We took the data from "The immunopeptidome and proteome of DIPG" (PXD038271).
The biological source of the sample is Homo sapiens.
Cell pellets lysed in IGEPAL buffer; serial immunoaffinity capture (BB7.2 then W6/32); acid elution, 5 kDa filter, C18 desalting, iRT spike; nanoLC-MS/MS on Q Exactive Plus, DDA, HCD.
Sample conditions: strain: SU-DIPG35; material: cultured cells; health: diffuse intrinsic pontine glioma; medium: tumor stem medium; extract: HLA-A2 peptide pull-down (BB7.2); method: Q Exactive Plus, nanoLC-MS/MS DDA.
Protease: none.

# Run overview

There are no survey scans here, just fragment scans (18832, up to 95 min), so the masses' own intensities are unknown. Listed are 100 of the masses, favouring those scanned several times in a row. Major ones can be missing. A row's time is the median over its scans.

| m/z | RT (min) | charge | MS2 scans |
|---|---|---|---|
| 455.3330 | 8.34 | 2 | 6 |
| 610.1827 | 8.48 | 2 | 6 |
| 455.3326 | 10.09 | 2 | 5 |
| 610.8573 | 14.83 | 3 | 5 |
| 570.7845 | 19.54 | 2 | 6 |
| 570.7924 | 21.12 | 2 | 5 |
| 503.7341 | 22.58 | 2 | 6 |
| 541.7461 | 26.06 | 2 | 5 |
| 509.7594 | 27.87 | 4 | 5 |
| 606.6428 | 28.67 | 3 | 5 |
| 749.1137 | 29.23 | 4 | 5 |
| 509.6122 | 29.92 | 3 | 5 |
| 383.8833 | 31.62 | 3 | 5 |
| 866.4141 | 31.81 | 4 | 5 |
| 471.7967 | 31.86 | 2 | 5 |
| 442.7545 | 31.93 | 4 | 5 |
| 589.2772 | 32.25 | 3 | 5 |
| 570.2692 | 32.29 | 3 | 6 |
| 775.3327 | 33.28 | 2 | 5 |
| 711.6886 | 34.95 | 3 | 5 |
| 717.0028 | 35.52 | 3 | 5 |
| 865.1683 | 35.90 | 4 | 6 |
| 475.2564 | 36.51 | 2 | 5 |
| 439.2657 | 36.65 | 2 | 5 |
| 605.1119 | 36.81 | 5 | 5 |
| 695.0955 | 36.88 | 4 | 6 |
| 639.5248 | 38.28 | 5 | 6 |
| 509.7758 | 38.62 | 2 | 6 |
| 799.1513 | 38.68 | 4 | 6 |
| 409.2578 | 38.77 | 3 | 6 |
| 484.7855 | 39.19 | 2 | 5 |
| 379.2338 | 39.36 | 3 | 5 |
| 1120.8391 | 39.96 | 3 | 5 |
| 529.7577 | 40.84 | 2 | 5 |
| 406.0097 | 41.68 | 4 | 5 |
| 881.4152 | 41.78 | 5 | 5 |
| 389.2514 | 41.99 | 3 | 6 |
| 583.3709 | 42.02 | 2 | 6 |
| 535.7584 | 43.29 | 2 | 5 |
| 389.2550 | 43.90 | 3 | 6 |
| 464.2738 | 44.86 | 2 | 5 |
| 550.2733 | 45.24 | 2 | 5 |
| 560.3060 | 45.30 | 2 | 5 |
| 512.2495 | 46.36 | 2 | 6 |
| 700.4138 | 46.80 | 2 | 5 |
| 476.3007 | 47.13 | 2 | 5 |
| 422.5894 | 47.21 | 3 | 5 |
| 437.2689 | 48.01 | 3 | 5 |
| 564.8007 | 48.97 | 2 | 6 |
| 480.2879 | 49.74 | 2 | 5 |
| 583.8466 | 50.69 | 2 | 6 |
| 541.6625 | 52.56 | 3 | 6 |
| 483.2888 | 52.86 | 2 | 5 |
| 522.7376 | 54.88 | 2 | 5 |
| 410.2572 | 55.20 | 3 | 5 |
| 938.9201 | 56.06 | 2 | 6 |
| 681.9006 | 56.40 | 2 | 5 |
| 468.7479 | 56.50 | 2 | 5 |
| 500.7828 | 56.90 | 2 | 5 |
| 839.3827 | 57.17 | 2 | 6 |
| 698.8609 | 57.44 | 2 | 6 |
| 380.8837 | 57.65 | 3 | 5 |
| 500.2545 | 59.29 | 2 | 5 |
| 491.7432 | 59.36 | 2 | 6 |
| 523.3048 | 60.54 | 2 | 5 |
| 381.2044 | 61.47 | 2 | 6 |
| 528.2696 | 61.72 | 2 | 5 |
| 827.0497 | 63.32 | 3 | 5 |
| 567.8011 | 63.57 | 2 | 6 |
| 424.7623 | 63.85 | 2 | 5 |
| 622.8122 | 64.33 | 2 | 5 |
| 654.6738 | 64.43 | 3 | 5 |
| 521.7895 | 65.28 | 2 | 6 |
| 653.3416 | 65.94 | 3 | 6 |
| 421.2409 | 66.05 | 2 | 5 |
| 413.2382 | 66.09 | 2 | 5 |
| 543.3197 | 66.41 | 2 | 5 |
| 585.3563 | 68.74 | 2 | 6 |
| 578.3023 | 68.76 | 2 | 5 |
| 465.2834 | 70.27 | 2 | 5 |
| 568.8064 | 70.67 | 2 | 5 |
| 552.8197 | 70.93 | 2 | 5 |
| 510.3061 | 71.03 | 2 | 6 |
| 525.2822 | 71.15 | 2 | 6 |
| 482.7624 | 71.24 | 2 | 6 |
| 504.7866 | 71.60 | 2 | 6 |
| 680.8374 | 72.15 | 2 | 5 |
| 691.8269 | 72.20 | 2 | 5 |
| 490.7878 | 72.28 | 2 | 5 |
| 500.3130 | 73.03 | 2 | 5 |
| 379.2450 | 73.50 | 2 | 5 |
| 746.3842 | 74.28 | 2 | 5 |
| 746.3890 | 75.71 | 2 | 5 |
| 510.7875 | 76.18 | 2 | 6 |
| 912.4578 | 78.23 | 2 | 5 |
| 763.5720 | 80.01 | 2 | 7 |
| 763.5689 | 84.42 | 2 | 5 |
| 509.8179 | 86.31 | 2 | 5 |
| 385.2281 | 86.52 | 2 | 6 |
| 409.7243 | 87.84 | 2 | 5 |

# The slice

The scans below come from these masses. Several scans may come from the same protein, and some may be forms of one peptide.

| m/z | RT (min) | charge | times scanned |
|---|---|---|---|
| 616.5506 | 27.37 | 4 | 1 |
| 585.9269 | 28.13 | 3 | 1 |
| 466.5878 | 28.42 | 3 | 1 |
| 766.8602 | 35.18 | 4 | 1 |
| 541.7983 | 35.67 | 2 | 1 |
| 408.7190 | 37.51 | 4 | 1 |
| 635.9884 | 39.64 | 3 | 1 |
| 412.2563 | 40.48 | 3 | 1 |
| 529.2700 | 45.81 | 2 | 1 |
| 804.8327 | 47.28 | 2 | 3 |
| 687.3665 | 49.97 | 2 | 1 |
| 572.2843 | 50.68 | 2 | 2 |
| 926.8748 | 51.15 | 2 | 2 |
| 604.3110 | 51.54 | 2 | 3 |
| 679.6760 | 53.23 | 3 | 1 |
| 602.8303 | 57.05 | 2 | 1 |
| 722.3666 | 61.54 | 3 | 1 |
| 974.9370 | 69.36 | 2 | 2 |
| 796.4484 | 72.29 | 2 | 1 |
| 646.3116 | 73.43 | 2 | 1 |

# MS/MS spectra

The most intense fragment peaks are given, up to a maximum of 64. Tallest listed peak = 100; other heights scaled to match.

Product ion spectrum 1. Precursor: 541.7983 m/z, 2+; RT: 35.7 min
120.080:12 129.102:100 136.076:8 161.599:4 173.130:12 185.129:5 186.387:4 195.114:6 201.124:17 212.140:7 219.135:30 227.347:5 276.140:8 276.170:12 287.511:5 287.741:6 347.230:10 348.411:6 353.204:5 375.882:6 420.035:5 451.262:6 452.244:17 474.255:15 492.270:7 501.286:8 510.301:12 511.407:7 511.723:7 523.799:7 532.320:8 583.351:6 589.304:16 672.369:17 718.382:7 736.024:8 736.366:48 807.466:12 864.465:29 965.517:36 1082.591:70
Peptide candidates: {"KM[+15.9949]AEIFKTV": "99%"}
Assigned peaks:
m/z 1082.591: p
m/z 736.366: b6
m/z 965.517: b8
m/z 219.135: y2
m/z 864.465: b7
m/z 201.124: y2-H2O
m/z 589.304: b5
m/z 474.255: b8-H2O++
m/z 120.080: F immonium
m/z 807.466: y7
m/z 347.230: y3
m/z 276.140: b2
m/z 212.140: b2-CH4SO

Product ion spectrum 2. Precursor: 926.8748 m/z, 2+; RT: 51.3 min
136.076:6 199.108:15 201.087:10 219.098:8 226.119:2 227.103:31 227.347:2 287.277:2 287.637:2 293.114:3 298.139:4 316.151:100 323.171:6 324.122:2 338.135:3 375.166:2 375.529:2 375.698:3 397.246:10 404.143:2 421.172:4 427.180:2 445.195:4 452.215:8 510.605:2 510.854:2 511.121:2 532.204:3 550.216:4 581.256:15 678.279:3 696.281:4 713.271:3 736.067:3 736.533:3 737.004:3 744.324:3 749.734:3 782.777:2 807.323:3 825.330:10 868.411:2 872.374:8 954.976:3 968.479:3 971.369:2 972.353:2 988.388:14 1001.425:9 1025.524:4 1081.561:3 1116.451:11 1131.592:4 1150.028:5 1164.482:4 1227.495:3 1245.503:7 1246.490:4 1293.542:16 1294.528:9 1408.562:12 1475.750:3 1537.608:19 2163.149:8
Peptide candidates: {"EDPPQEEYQEYEPEA": "99%"}
Assigned peaks:
m/z 316.151: y3
m/z 227.103: int(EP)
m/z 1537.608: b12
m/z 581.256: int(PPQEE)
m/z 199.108: int(EP-CO)
m/z 988.388: b8
m/z 1408.562: b11
m/z 1116.451: b9
m/z 825.330: b7
m/z 201.087: y2-H2O
m/z 452.215: int(PPQE)
m/z 219.098: y2
m/z 1245.503: b10
m/z 136.076: Y immonium
m/z 323.171: int(PPQ)
m/z 696.281: b6
m/z 421.172: b4-H2O
m/z 550.216: b5-NH3
m/z 298.139: y3-H2O
m/z 445.195: y4
m/z 293.114: int(EY)
m/z 1227.495: b10-H2O
m/z 678.279: b6-H2O
m/z 807.323: b7-H2O
m/z 744.324: int(PPQEEY)
m/z 971.369: b8-NH3
m/z 324.122: b3-H2O
m/z 427.180: y4-H2O
m/z 226.119: int(PQ)

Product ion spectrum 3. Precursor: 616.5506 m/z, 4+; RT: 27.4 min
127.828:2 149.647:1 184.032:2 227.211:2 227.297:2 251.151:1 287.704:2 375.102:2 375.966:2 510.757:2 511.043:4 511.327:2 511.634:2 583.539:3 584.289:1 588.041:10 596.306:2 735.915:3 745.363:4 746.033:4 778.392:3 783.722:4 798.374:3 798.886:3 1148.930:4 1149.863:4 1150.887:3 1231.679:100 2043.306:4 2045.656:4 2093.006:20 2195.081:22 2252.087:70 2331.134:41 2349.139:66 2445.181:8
Peptide candidates: {"PNGPPPPWMQPPPPPMNQGPHPP-[-0.9840]": "40%", "WHDVQVSSAYVKTSEKLGEWN": "5%"}
Different peptides fit this precursor.
Assigned peaks (first sequence):
m/z 2252.087: b21
m/z 2349.139: b22
m/z 2331.134: b22-H2O
m/z 2195.081: y20
m/z 745.363: y7
m/z 584.289: y11++

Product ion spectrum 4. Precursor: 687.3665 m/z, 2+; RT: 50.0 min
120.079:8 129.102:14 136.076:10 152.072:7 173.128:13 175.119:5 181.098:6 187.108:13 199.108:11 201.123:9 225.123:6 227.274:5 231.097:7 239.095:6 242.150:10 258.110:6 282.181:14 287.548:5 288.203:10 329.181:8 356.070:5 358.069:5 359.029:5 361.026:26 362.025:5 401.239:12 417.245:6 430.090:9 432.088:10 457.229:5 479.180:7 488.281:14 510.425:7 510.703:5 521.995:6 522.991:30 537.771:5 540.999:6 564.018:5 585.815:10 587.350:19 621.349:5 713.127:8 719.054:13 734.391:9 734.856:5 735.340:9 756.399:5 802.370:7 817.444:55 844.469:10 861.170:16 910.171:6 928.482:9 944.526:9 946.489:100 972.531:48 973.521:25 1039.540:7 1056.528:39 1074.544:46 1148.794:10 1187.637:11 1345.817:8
Peptide candidates: {"VSIQEETVAELR": "99%"}
Assigned peaks:
m/z 946.489: y8
m/z 817.444: y7
m/z 1074.544: y9
m/z 1056.528: y9-H2O
m/z 587.350: y5
m/z 282.181: b3-H2O
m/z 488.281: y4
m/z 187.108: b2
m/z 173.128: int(SI-CO)
m/z 1187.637: y10
m/z 242.150: int(IQ)
m/z 288.203: y2
m/z 928.482: y8-H2O
m/z 201.123: int(SI)
m/z 329.181: int(SIQ)
m/z 231.097: int(ET)
m/z 417.245: y3
m/z 258.110: int(QE)
m/z 175.119: y1
m/z 537.771: y9++

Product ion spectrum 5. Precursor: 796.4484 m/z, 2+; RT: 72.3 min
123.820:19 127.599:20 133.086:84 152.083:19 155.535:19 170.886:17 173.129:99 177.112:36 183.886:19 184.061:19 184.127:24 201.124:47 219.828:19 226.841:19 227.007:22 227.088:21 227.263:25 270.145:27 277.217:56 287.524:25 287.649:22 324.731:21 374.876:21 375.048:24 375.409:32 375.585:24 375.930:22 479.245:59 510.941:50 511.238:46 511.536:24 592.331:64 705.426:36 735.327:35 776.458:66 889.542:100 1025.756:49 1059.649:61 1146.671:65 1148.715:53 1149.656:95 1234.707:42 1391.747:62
Peptide candidates: {"SISASSGLIALLSTGSK": "99%"}
Assigned peaks:
m/z 889.542: y9
m/z 173.129: a2
m/z 776.458: y8
m/z 1146.671: y12
m/z 592.331: y6
m/z 1391.747: y15
m/z 1059.649: y11
m/z 479.245: y5
m/z 201.124: b2
m/z 705.426: y7
m/z 270.145: b3-H2O

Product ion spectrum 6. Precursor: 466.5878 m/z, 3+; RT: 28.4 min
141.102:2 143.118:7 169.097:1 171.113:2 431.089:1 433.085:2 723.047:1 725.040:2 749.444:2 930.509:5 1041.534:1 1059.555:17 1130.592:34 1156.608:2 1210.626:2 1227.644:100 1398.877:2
Peptide candidates: {"AVPAEGVRTAERAA": "90%"}
Assigned peaks:
m/z 1227.644: y12
m/z 1130.592: y11
m/z 1059.555: y10
m/z 143.118: a2
m/z 930.509: y9
m/z 141.102: int(PA-CO)
m/z 171.113: b2
m/z 1210.626: y12-NH3
m/z 169.097: int(PA)
m/z 1041.534: y10-H2O

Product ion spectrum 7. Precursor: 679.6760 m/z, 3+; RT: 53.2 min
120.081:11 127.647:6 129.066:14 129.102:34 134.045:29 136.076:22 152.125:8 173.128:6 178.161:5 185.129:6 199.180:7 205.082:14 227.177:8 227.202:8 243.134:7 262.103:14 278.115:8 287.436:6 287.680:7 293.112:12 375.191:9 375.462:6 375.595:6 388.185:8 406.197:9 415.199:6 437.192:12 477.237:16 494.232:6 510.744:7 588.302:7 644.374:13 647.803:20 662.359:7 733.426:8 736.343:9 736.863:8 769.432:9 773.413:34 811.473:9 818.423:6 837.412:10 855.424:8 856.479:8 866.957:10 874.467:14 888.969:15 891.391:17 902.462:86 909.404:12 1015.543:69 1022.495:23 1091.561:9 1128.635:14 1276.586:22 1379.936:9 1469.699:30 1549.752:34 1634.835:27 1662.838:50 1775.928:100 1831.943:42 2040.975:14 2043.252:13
Peptide candidates: {"KTGTAEM[+15.9949]SSILEERILGAD": "99%"}
Assigned peaks:
m/z 1775.928: b16
m/z 902.462: y8
m/z 1015.543: y9
m/z 1662.838: b15
m/z 1549.752: b14
m/z 773.413: y7
m/z 134.045: y1
m/z 1634.835: a15
m/z 1022.495: b10
m/z 891.391: b9-H2O
m/z 262.103: y3
m/z 129.066: int(GA)
m/z 205.082: y2
m/z 1128.635: y10
m/z 644.374: y6
m/z 909.404: b9
m/z 375.191: y4
m/z 227.177: int(IL)
m/z 199.180: int(IL-CO)
m/z 588.302: b6
m/z 243.134: int(LE)

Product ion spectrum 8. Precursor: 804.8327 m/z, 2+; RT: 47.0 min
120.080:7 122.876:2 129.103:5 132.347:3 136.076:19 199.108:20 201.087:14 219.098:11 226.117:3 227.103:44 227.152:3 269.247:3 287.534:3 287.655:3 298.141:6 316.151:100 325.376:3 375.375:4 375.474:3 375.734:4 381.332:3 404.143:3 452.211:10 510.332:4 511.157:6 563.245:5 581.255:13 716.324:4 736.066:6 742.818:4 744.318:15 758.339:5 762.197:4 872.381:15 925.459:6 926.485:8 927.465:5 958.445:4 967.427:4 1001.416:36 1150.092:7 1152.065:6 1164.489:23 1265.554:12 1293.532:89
Relative to scan 2, this peptide measures about 244.08 Da lighter. Shared peaks include scan 2's y2 and y3. Shifted by that mass: that scan's b7 to 581.255 (b5 here), b8 to 744.318 (b6 here), b9 to 872.381 (b7 here), b10 to 1001.416 (b8 here), b11 to 1164.489 (b9 here).
Peptide candidates: {"PPQEEYQEYEPEA": "99%"}
Assigned peaks:
m/z 316.151: y3
m/z 1293.532: b10
m/z 227.103: int(EP)
m/z 1001.416: b8
m/z 1164.489: b9
m/z 199.108: int(EP-CO)
m/z 136.076: Y immonium
m/z 744.318: b6
m/z 872.381: b7
m/z 201.087: y2-H2O
m/z 581.255: b5
m/z 219.098: y2
m/z 452.211: b4
m/z 298.141: y3-H2O
m/z 563.245: b5-H2O
m/z 716.324: a6
m/z 226.117: int(PQ)

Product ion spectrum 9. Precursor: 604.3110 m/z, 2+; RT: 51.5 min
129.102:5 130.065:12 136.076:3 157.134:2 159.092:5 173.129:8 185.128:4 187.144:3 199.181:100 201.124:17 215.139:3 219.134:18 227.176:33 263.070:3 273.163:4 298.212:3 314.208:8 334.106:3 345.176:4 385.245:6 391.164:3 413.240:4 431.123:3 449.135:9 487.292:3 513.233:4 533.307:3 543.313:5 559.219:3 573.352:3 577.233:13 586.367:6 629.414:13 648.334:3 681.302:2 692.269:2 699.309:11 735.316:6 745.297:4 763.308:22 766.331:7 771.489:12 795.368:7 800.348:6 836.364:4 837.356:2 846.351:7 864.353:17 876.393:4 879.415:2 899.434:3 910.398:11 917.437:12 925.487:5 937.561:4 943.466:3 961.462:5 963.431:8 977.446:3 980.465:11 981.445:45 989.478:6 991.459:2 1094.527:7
Peptide candidates: {"IIADM[+15.9949]DKWTV": "99%"}
Assigned peaks:
m/z 199.181: a2
m/z 981.445: y8
m/z 227.176: b2
m/z 219.134: y2
m/z 201.124: y2-H2O
m/z 917.437: y8-CH4SO
m/z 910.398: y7
m/z 449.135: int(ADM[+15.9949]D)
m/z 963.431: y8-H2O
m/z 795.368: y6
m/z 1094.527: y9
m/z 385.245: a4
m/z 989.478: b8
m/z 159.092: W immonium
m/z 185.128: int(IA)
m/z 413.240: b4
m/z 533.307: y4
m/z 334.106: int(ADM[+15.9949])
m/z 263.070: int(DM[+15.9949])
m/z 391.164: int(M[+15.9949]DK)
m/z 298.212: b3
m/z 648.334: y5
m/z 157.134: int(IA-CO)

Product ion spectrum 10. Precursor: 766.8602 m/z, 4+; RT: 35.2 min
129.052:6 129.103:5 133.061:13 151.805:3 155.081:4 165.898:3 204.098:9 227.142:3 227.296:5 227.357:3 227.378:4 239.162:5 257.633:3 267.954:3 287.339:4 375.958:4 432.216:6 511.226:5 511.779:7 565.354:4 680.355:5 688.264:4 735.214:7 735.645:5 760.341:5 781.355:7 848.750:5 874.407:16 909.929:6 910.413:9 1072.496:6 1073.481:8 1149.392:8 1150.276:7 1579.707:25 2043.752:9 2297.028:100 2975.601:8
Peptide candidates: none found

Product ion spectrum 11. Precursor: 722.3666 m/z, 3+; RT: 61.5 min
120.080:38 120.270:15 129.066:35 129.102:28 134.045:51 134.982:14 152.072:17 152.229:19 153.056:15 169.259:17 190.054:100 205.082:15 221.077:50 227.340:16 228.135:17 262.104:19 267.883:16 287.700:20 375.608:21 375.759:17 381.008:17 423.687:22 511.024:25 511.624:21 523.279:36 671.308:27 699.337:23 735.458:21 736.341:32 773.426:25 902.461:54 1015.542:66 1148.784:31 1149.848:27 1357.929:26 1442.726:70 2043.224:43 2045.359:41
Relative to scan 7, the neutral mass is about 128.07 Da heavier. Recurring here: that scan's y1, y2, y3, y8 and y9.
Peptide candidates: {"QKTGTAEM[+15.9949]SSILEERILGAD": "90%"}
Assigned peaks:
m/z 1015.542: y9
m/z 902.461: y8
m/z 134.045: y1
m/z 120.080: b2-H2O++
m/z 699.337: b7-NH3
m/z 423.687: b8-NH3++
m/z 262.104: y3
m/z 205.082: y2

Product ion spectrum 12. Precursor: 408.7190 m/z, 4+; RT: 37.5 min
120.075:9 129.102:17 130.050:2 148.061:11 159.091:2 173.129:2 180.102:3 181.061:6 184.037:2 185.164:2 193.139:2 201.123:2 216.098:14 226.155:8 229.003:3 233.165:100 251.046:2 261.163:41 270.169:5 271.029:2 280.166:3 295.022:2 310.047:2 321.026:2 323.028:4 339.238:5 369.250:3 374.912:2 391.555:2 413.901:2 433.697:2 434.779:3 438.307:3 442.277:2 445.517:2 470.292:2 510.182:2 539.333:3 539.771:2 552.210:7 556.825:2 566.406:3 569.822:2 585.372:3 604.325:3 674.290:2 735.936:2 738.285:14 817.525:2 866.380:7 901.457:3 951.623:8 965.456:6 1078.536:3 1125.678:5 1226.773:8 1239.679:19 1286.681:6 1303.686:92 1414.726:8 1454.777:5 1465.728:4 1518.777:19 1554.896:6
Peptide candidates: {"LSQPKIVKWDRDM[+15.9949]": "99%"}
Assigned peaks:
m/z 1303.686: y10
m/z 1518.777: y12
m/z 1239.679: y10-CH4SO
m/z 738.285: y5
m/z 1414.726: y11-NH3
m/z 552.210: y4
m/z 866.380: y6
m/z 965.456: y7
m/z 339.238: int(PKI)
m/z 1454.777: y12-CH4SO
m/z 566.406: int(PKIVK)
m/z 1078.536: y8
m/z 438.307: int(PKIV)
m/z 901.457: y7-CH4SO
m/z 201.123: b2
m/z 433.697: y6++
m/z 539.771: y8++
m/z 674.290: y5-CH4SO
m/z 173.129: a2
m/z 159.091: W immonium

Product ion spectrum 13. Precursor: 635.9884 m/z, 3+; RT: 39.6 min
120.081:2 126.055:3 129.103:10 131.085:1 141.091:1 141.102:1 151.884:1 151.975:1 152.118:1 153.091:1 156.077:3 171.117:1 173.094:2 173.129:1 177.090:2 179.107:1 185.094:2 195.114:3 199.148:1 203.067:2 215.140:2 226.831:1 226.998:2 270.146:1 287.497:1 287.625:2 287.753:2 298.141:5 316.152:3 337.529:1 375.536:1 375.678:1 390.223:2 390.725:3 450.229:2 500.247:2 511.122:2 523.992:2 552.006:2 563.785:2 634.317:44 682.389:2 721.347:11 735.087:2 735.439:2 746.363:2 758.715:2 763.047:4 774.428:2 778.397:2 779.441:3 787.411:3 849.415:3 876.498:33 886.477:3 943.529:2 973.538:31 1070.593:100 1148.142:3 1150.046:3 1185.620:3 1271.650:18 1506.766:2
Peptide candidates: {"DSILKSELGNQSPSTSSR": "90%"}
Assigned peaks:
m/z 634.317: y6
m/z 721.347: y7
m/z 298.141: b3-H2O
m/z 1185.620: b11
m/z 849.415: y8
m/z 316.152: b3
m/z 886.477: b8
m/z 203.067: b2
m/z 450.229: y4

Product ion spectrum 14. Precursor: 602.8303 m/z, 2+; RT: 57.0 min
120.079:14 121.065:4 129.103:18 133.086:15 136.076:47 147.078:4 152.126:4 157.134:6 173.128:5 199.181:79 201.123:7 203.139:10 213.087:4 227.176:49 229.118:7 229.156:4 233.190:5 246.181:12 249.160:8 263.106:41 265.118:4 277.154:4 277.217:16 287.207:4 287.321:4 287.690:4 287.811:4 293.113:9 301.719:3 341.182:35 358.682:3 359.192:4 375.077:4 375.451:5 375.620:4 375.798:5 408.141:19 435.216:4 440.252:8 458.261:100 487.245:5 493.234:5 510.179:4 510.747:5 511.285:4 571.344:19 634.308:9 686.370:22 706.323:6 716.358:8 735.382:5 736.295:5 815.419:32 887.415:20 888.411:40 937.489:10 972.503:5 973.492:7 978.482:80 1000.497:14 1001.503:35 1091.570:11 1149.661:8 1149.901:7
Peptide candidates: {"LLYEDIPDKV": "99%"}
Assigned peaks:
m/z 458.261: y4
m/z 978.482: y8
m/z 199.181: a2
m/z 227.176: b2
m/z 136.076: Y immonium
m/z 341.182: int(PDK)
m/z 815.419: y7
m/z 686.370: y6
m/z 571.344: y5
m/z 408.141: int(YED)
m/z 246.181: y2
m/z 1091.570: y9
m/z 634.308: b5
m/z 293.113: int(YE)
m/z 249.160: int(LY-CO)
m/z 440.252: y4-H2O
m/z 229.118: int(DI)
m/z 201.123: int(DI-CO)
m/z 213.087: int(PD)
m/z 265.118: int(YE-CO)
m/z 277.154: int(LY)
m/z 229.156: y2-NH3

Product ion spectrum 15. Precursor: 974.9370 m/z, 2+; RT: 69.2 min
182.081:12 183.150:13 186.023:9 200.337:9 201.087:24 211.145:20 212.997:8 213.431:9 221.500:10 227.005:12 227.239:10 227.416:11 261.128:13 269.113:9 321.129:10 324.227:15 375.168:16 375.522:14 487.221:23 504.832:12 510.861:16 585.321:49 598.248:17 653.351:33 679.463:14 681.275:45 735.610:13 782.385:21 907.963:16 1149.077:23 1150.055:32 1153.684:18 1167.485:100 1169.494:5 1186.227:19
Peptide candidates: {"AEEPLIEPLM[+15.9949]EPEGESY": "90%"}
Assigned peaks:
m/z 1167.485: y10
m/z 681.275: y6
m/z 653.351: b6
m/z 201.087: b2
m/z 487.221: int(EPLM[+15.9949])
m/z 782.385: b7
m/z 324.227: int(PLI)
m/z 182.081: y1
m/z 269.113: y2

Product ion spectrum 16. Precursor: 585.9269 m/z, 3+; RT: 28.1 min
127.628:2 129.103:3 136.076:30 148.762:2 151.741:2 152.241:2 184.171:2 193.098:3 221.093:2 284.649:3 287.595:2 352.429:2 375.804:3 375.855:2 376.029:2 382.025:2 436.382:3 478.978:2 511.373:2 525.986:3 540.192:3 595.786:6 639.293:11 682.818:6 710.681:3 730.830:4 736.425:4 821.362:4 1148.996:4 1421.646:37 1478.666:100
Peptide candidates: {"GGYGGSSSSSSYGSGRRF": "90%"}
Assigned peaks:
m/z 1478.666: y15
m/z 1421.646: y14
m/z 136.076: Y immonium
m/z 639.293: y12++
m/z 682.818: y13++
m/z 595.786: y11++
m/z 730.830: y15-H2O++
m/z 821.362: y16++
m/z 193.098: int(GY-CO)
m/z 221.093: int(GY)

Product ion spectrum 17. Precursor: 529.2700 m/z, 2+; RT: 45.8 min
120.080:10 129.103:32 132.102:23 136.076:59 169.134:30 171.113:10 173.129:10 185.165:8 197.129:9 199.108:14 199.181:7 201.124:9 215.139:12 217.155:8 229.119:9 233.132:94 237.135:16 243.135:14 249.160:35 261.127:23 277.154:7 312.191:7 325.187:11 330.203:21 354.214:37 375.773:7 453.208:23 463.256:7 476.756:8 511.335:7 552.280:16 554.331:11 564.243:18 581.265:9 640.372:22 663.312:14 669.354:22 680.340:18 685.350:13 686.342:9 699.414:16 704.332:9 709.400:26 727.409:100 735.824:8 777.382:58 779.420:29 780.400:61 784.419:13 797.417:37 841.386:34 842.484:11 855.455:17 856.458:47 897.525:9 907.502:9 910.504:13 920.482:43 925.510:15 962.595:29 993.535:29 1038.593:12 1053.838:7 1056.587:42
Peptide candidates: {"M[+15.9949]LQDSIHVV": "99%"}
Assigned peaks:
m/z 233.132: a2
m/z 797.417: y7
m/z 354.214: y3
m/z 841.386: b7
m/z 261.127: b2
m/z 453.208: int(DSIH)
m/z 669.354: y6
m/z 910.504: y8
m/z 554.331: y5
m/z 325.187: b3-CH4SO
m/z 704.332: b6
m/z 197.129: b2-CH4SO
m/z 217.155: y2
Apparently also in the isolation window: RLIQESPTL/2 at m/z 528.81, with y1 132.102, y3 330.203, b4 511.335, b6 727.409, b8 925.510

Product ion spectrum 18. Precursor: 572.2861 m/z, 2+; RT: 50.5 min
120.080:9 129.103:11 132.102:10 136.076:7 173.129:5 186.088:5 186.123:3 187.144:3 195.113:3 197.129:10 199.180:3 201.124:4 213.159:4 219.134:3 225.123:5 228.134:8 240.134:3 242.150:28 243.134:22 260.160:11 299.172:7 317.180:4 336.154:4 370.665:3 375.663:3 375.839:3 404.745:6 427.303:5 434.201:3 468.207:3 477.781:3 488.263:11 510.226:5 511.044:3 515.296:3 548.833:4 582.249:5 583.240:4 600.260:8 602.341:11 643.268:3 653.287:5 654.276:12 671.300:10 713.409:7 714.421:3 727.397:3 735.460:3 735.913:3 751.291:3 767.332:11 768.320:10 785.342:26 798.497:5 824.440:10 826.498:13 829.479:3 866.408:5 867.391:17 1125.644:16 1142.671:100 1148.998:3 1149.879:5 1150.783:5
Peptide candidates: {"QLDENANVQL": "99%"}
Assigned peaks:
m/z 242.150: b2
m/z 785.342: b7
m/z 243.134: y2-NH3
m/z 867.391: b8-NH3
m/z 654.276: b6-NH3
m/z 767.332: b7-H2O
m/z 260.160: y2
m/z 671.300: b6
m/z 768.320: b7-NH3
m/z 132.102: y1
m/z 600.260: b5
m/z 225.123: b2-NH3
m/z 866.408: b8-H2O
m/z 653.287: b6-H2O
m/z 582.249: b5-H2O
m/z 583.240: b5-NH3
m/z 468.207: b4-H2O

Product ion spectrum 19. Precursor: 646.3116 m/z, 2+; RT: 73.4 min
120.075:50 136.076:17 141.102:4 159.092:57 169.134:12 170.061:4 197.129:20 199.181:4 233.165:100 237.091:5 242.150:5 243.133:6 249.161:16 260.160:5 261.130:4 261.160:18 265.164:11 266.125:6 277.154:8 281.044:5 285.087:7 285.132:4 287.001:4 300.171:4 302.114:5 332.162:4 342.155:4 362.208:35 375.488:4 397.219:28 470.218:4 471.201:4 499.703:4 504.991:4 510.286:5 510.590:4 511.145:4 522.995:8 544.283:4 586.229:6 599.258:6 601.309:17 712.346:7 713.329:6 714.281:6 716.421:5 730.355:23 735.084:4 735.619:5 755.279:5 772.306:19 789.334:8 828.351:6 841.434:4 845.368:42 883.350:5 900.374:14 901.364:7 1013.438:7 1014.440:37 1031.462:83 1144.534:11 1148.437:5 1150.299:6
Peptide candidates: {"FLWDEGFHQL": "99%"}
Assigned peaks:
m/z 233.165: a2
m/z 1031.462: y8
m/z 159.092: W immonium
m/z 845.368: y7
m/z 1014.440: b8-H2O
m/z 397.219: y3
m/z 730.355: y6
m/z 261.160: b2
m/z 601.309: y5
m/z 1144.534: y9
m/z 1013.438: y8-H2O
m/z 712.346: y6-H2O
m/z 243.133: y2-NH3
m/z 828.351: y7-NH3
m/z 713.329: y6-NH3
m/z 266.125: int(HQ)
m/z 302.114: int(WD)
m/z 260.160: y2
m/z 242.150: y2-H2O
m/z 544.283: y4
m/z 285.132: int(FH)
m/z 342.155: int(GFH)
m/z 471.201: int(EGFH)
m/z 300.171: int(LW)

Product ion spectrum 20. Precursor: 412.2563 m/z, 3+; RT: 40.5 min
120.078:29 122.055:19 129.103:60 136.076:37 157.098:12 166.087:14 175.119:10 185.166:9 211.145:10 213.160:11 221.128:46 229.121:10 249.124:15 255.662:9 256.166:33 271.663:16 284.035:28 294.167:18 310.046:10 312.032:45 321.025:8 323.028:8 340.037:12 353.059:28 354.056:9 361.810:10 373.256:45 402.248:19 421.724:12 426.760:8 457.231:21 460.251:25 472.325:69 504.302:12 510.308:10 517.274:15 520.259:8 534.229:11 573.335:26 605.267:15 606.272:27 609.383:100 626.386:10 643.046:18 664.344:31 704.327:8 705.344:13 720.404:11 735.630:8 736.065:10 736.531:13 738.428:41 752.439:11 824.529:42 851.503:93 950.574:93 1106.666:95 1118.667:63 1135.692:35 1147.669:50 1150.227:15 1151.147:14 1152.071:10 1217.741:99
Peptide candidates: unassigned

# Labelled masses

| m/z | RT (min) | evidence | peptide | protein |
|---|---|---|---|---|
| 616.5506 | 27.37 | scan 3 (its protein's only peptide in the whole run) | PNGPPPPWMQPPPPPMNQGPHPP-[-0.9840] (only a guess) | SF1, if the peptide is right (rests on one peptide) |
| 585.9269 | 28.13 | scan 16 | GGYGGSSSSSSYGSGRRF | HNRNPA1 (or a close relative) |
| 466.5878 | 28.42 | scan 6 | AVPAEGVRTAERAA | MOGS |
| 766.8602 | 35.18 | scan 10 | unknown | - |
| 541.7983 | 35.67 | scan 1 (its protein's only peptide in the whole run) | KM[+15.9949]AEIFKTV | PLCE1 (rests on one peptide) |
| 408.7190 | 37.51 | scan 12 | LSQPKIVKWDRDM[+15.9949] | B2M |
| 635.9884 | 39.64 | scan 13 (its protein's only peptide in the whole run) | DSILKSELGNQSPSTSSR | TOR1AIP1 (rests on one peptide) |
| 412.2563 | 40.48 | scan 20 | unknown | - |
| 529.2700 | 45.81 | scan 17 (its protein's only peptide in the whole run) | M[+15.9949]LQDSIHVV | ORC2 (rests on one peptide) |
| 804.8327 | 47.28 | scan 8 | PPQEEYQEYEPEA | SNCB |
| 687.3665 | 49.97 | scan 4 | VSIQEETVAELR | PSME3 |
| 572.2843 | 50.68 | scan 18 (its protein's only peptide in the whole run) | QLDENANVQL | CYP1A1 (rests on one peptide) |
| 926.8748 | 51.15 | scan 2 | EDPPQEEYQEYEPEA | SNCB |
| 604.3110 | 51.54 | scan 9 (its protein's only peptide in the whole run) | IIADM[+15.9949]DKWTV | FNIP1 (rests on one peptide) |
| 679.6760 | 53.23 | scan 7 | KTGTAEM[+15.9949]SSILEERILGAD | ATP5F1A |
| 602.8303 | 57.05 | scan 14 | LLYEDIPDKV | KIFAP3 |
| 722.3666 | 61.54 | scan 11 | QKTGTAEM[+15.9949]SSILEERILGAD | ATP5F1A |
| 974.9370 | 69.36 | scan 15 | AEEPLIEPLM[+15.9949]EPEGESY | SNCB |
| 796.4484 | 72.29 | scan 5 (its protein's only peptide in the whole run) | SISASSGLIALLSTGSK | SSR3 (rests on one peptide) |
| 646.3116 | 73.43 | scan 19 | FLWDEGFHQL | MOGS |

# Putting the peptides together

- Scans 2, 8 and 15: 3 peptides of Beta-synuclein (SNCB, Q16143). These scans cover residues 103-134 of its 134 residues.
- Scans 6 and 19: 2 peptides of Mannosyl-oligosaccharide glucosidase (MOGS, Q13724). These scans cover residues 10-23 and 448-457 of its 837 residues.
- Scans 7 and 11: 2 peptides of ATP synthase F(1) complex subunit alpha, mitochondrial (ATP5F1A, P25705). These scans cover residues 44-63 of its 553 residues.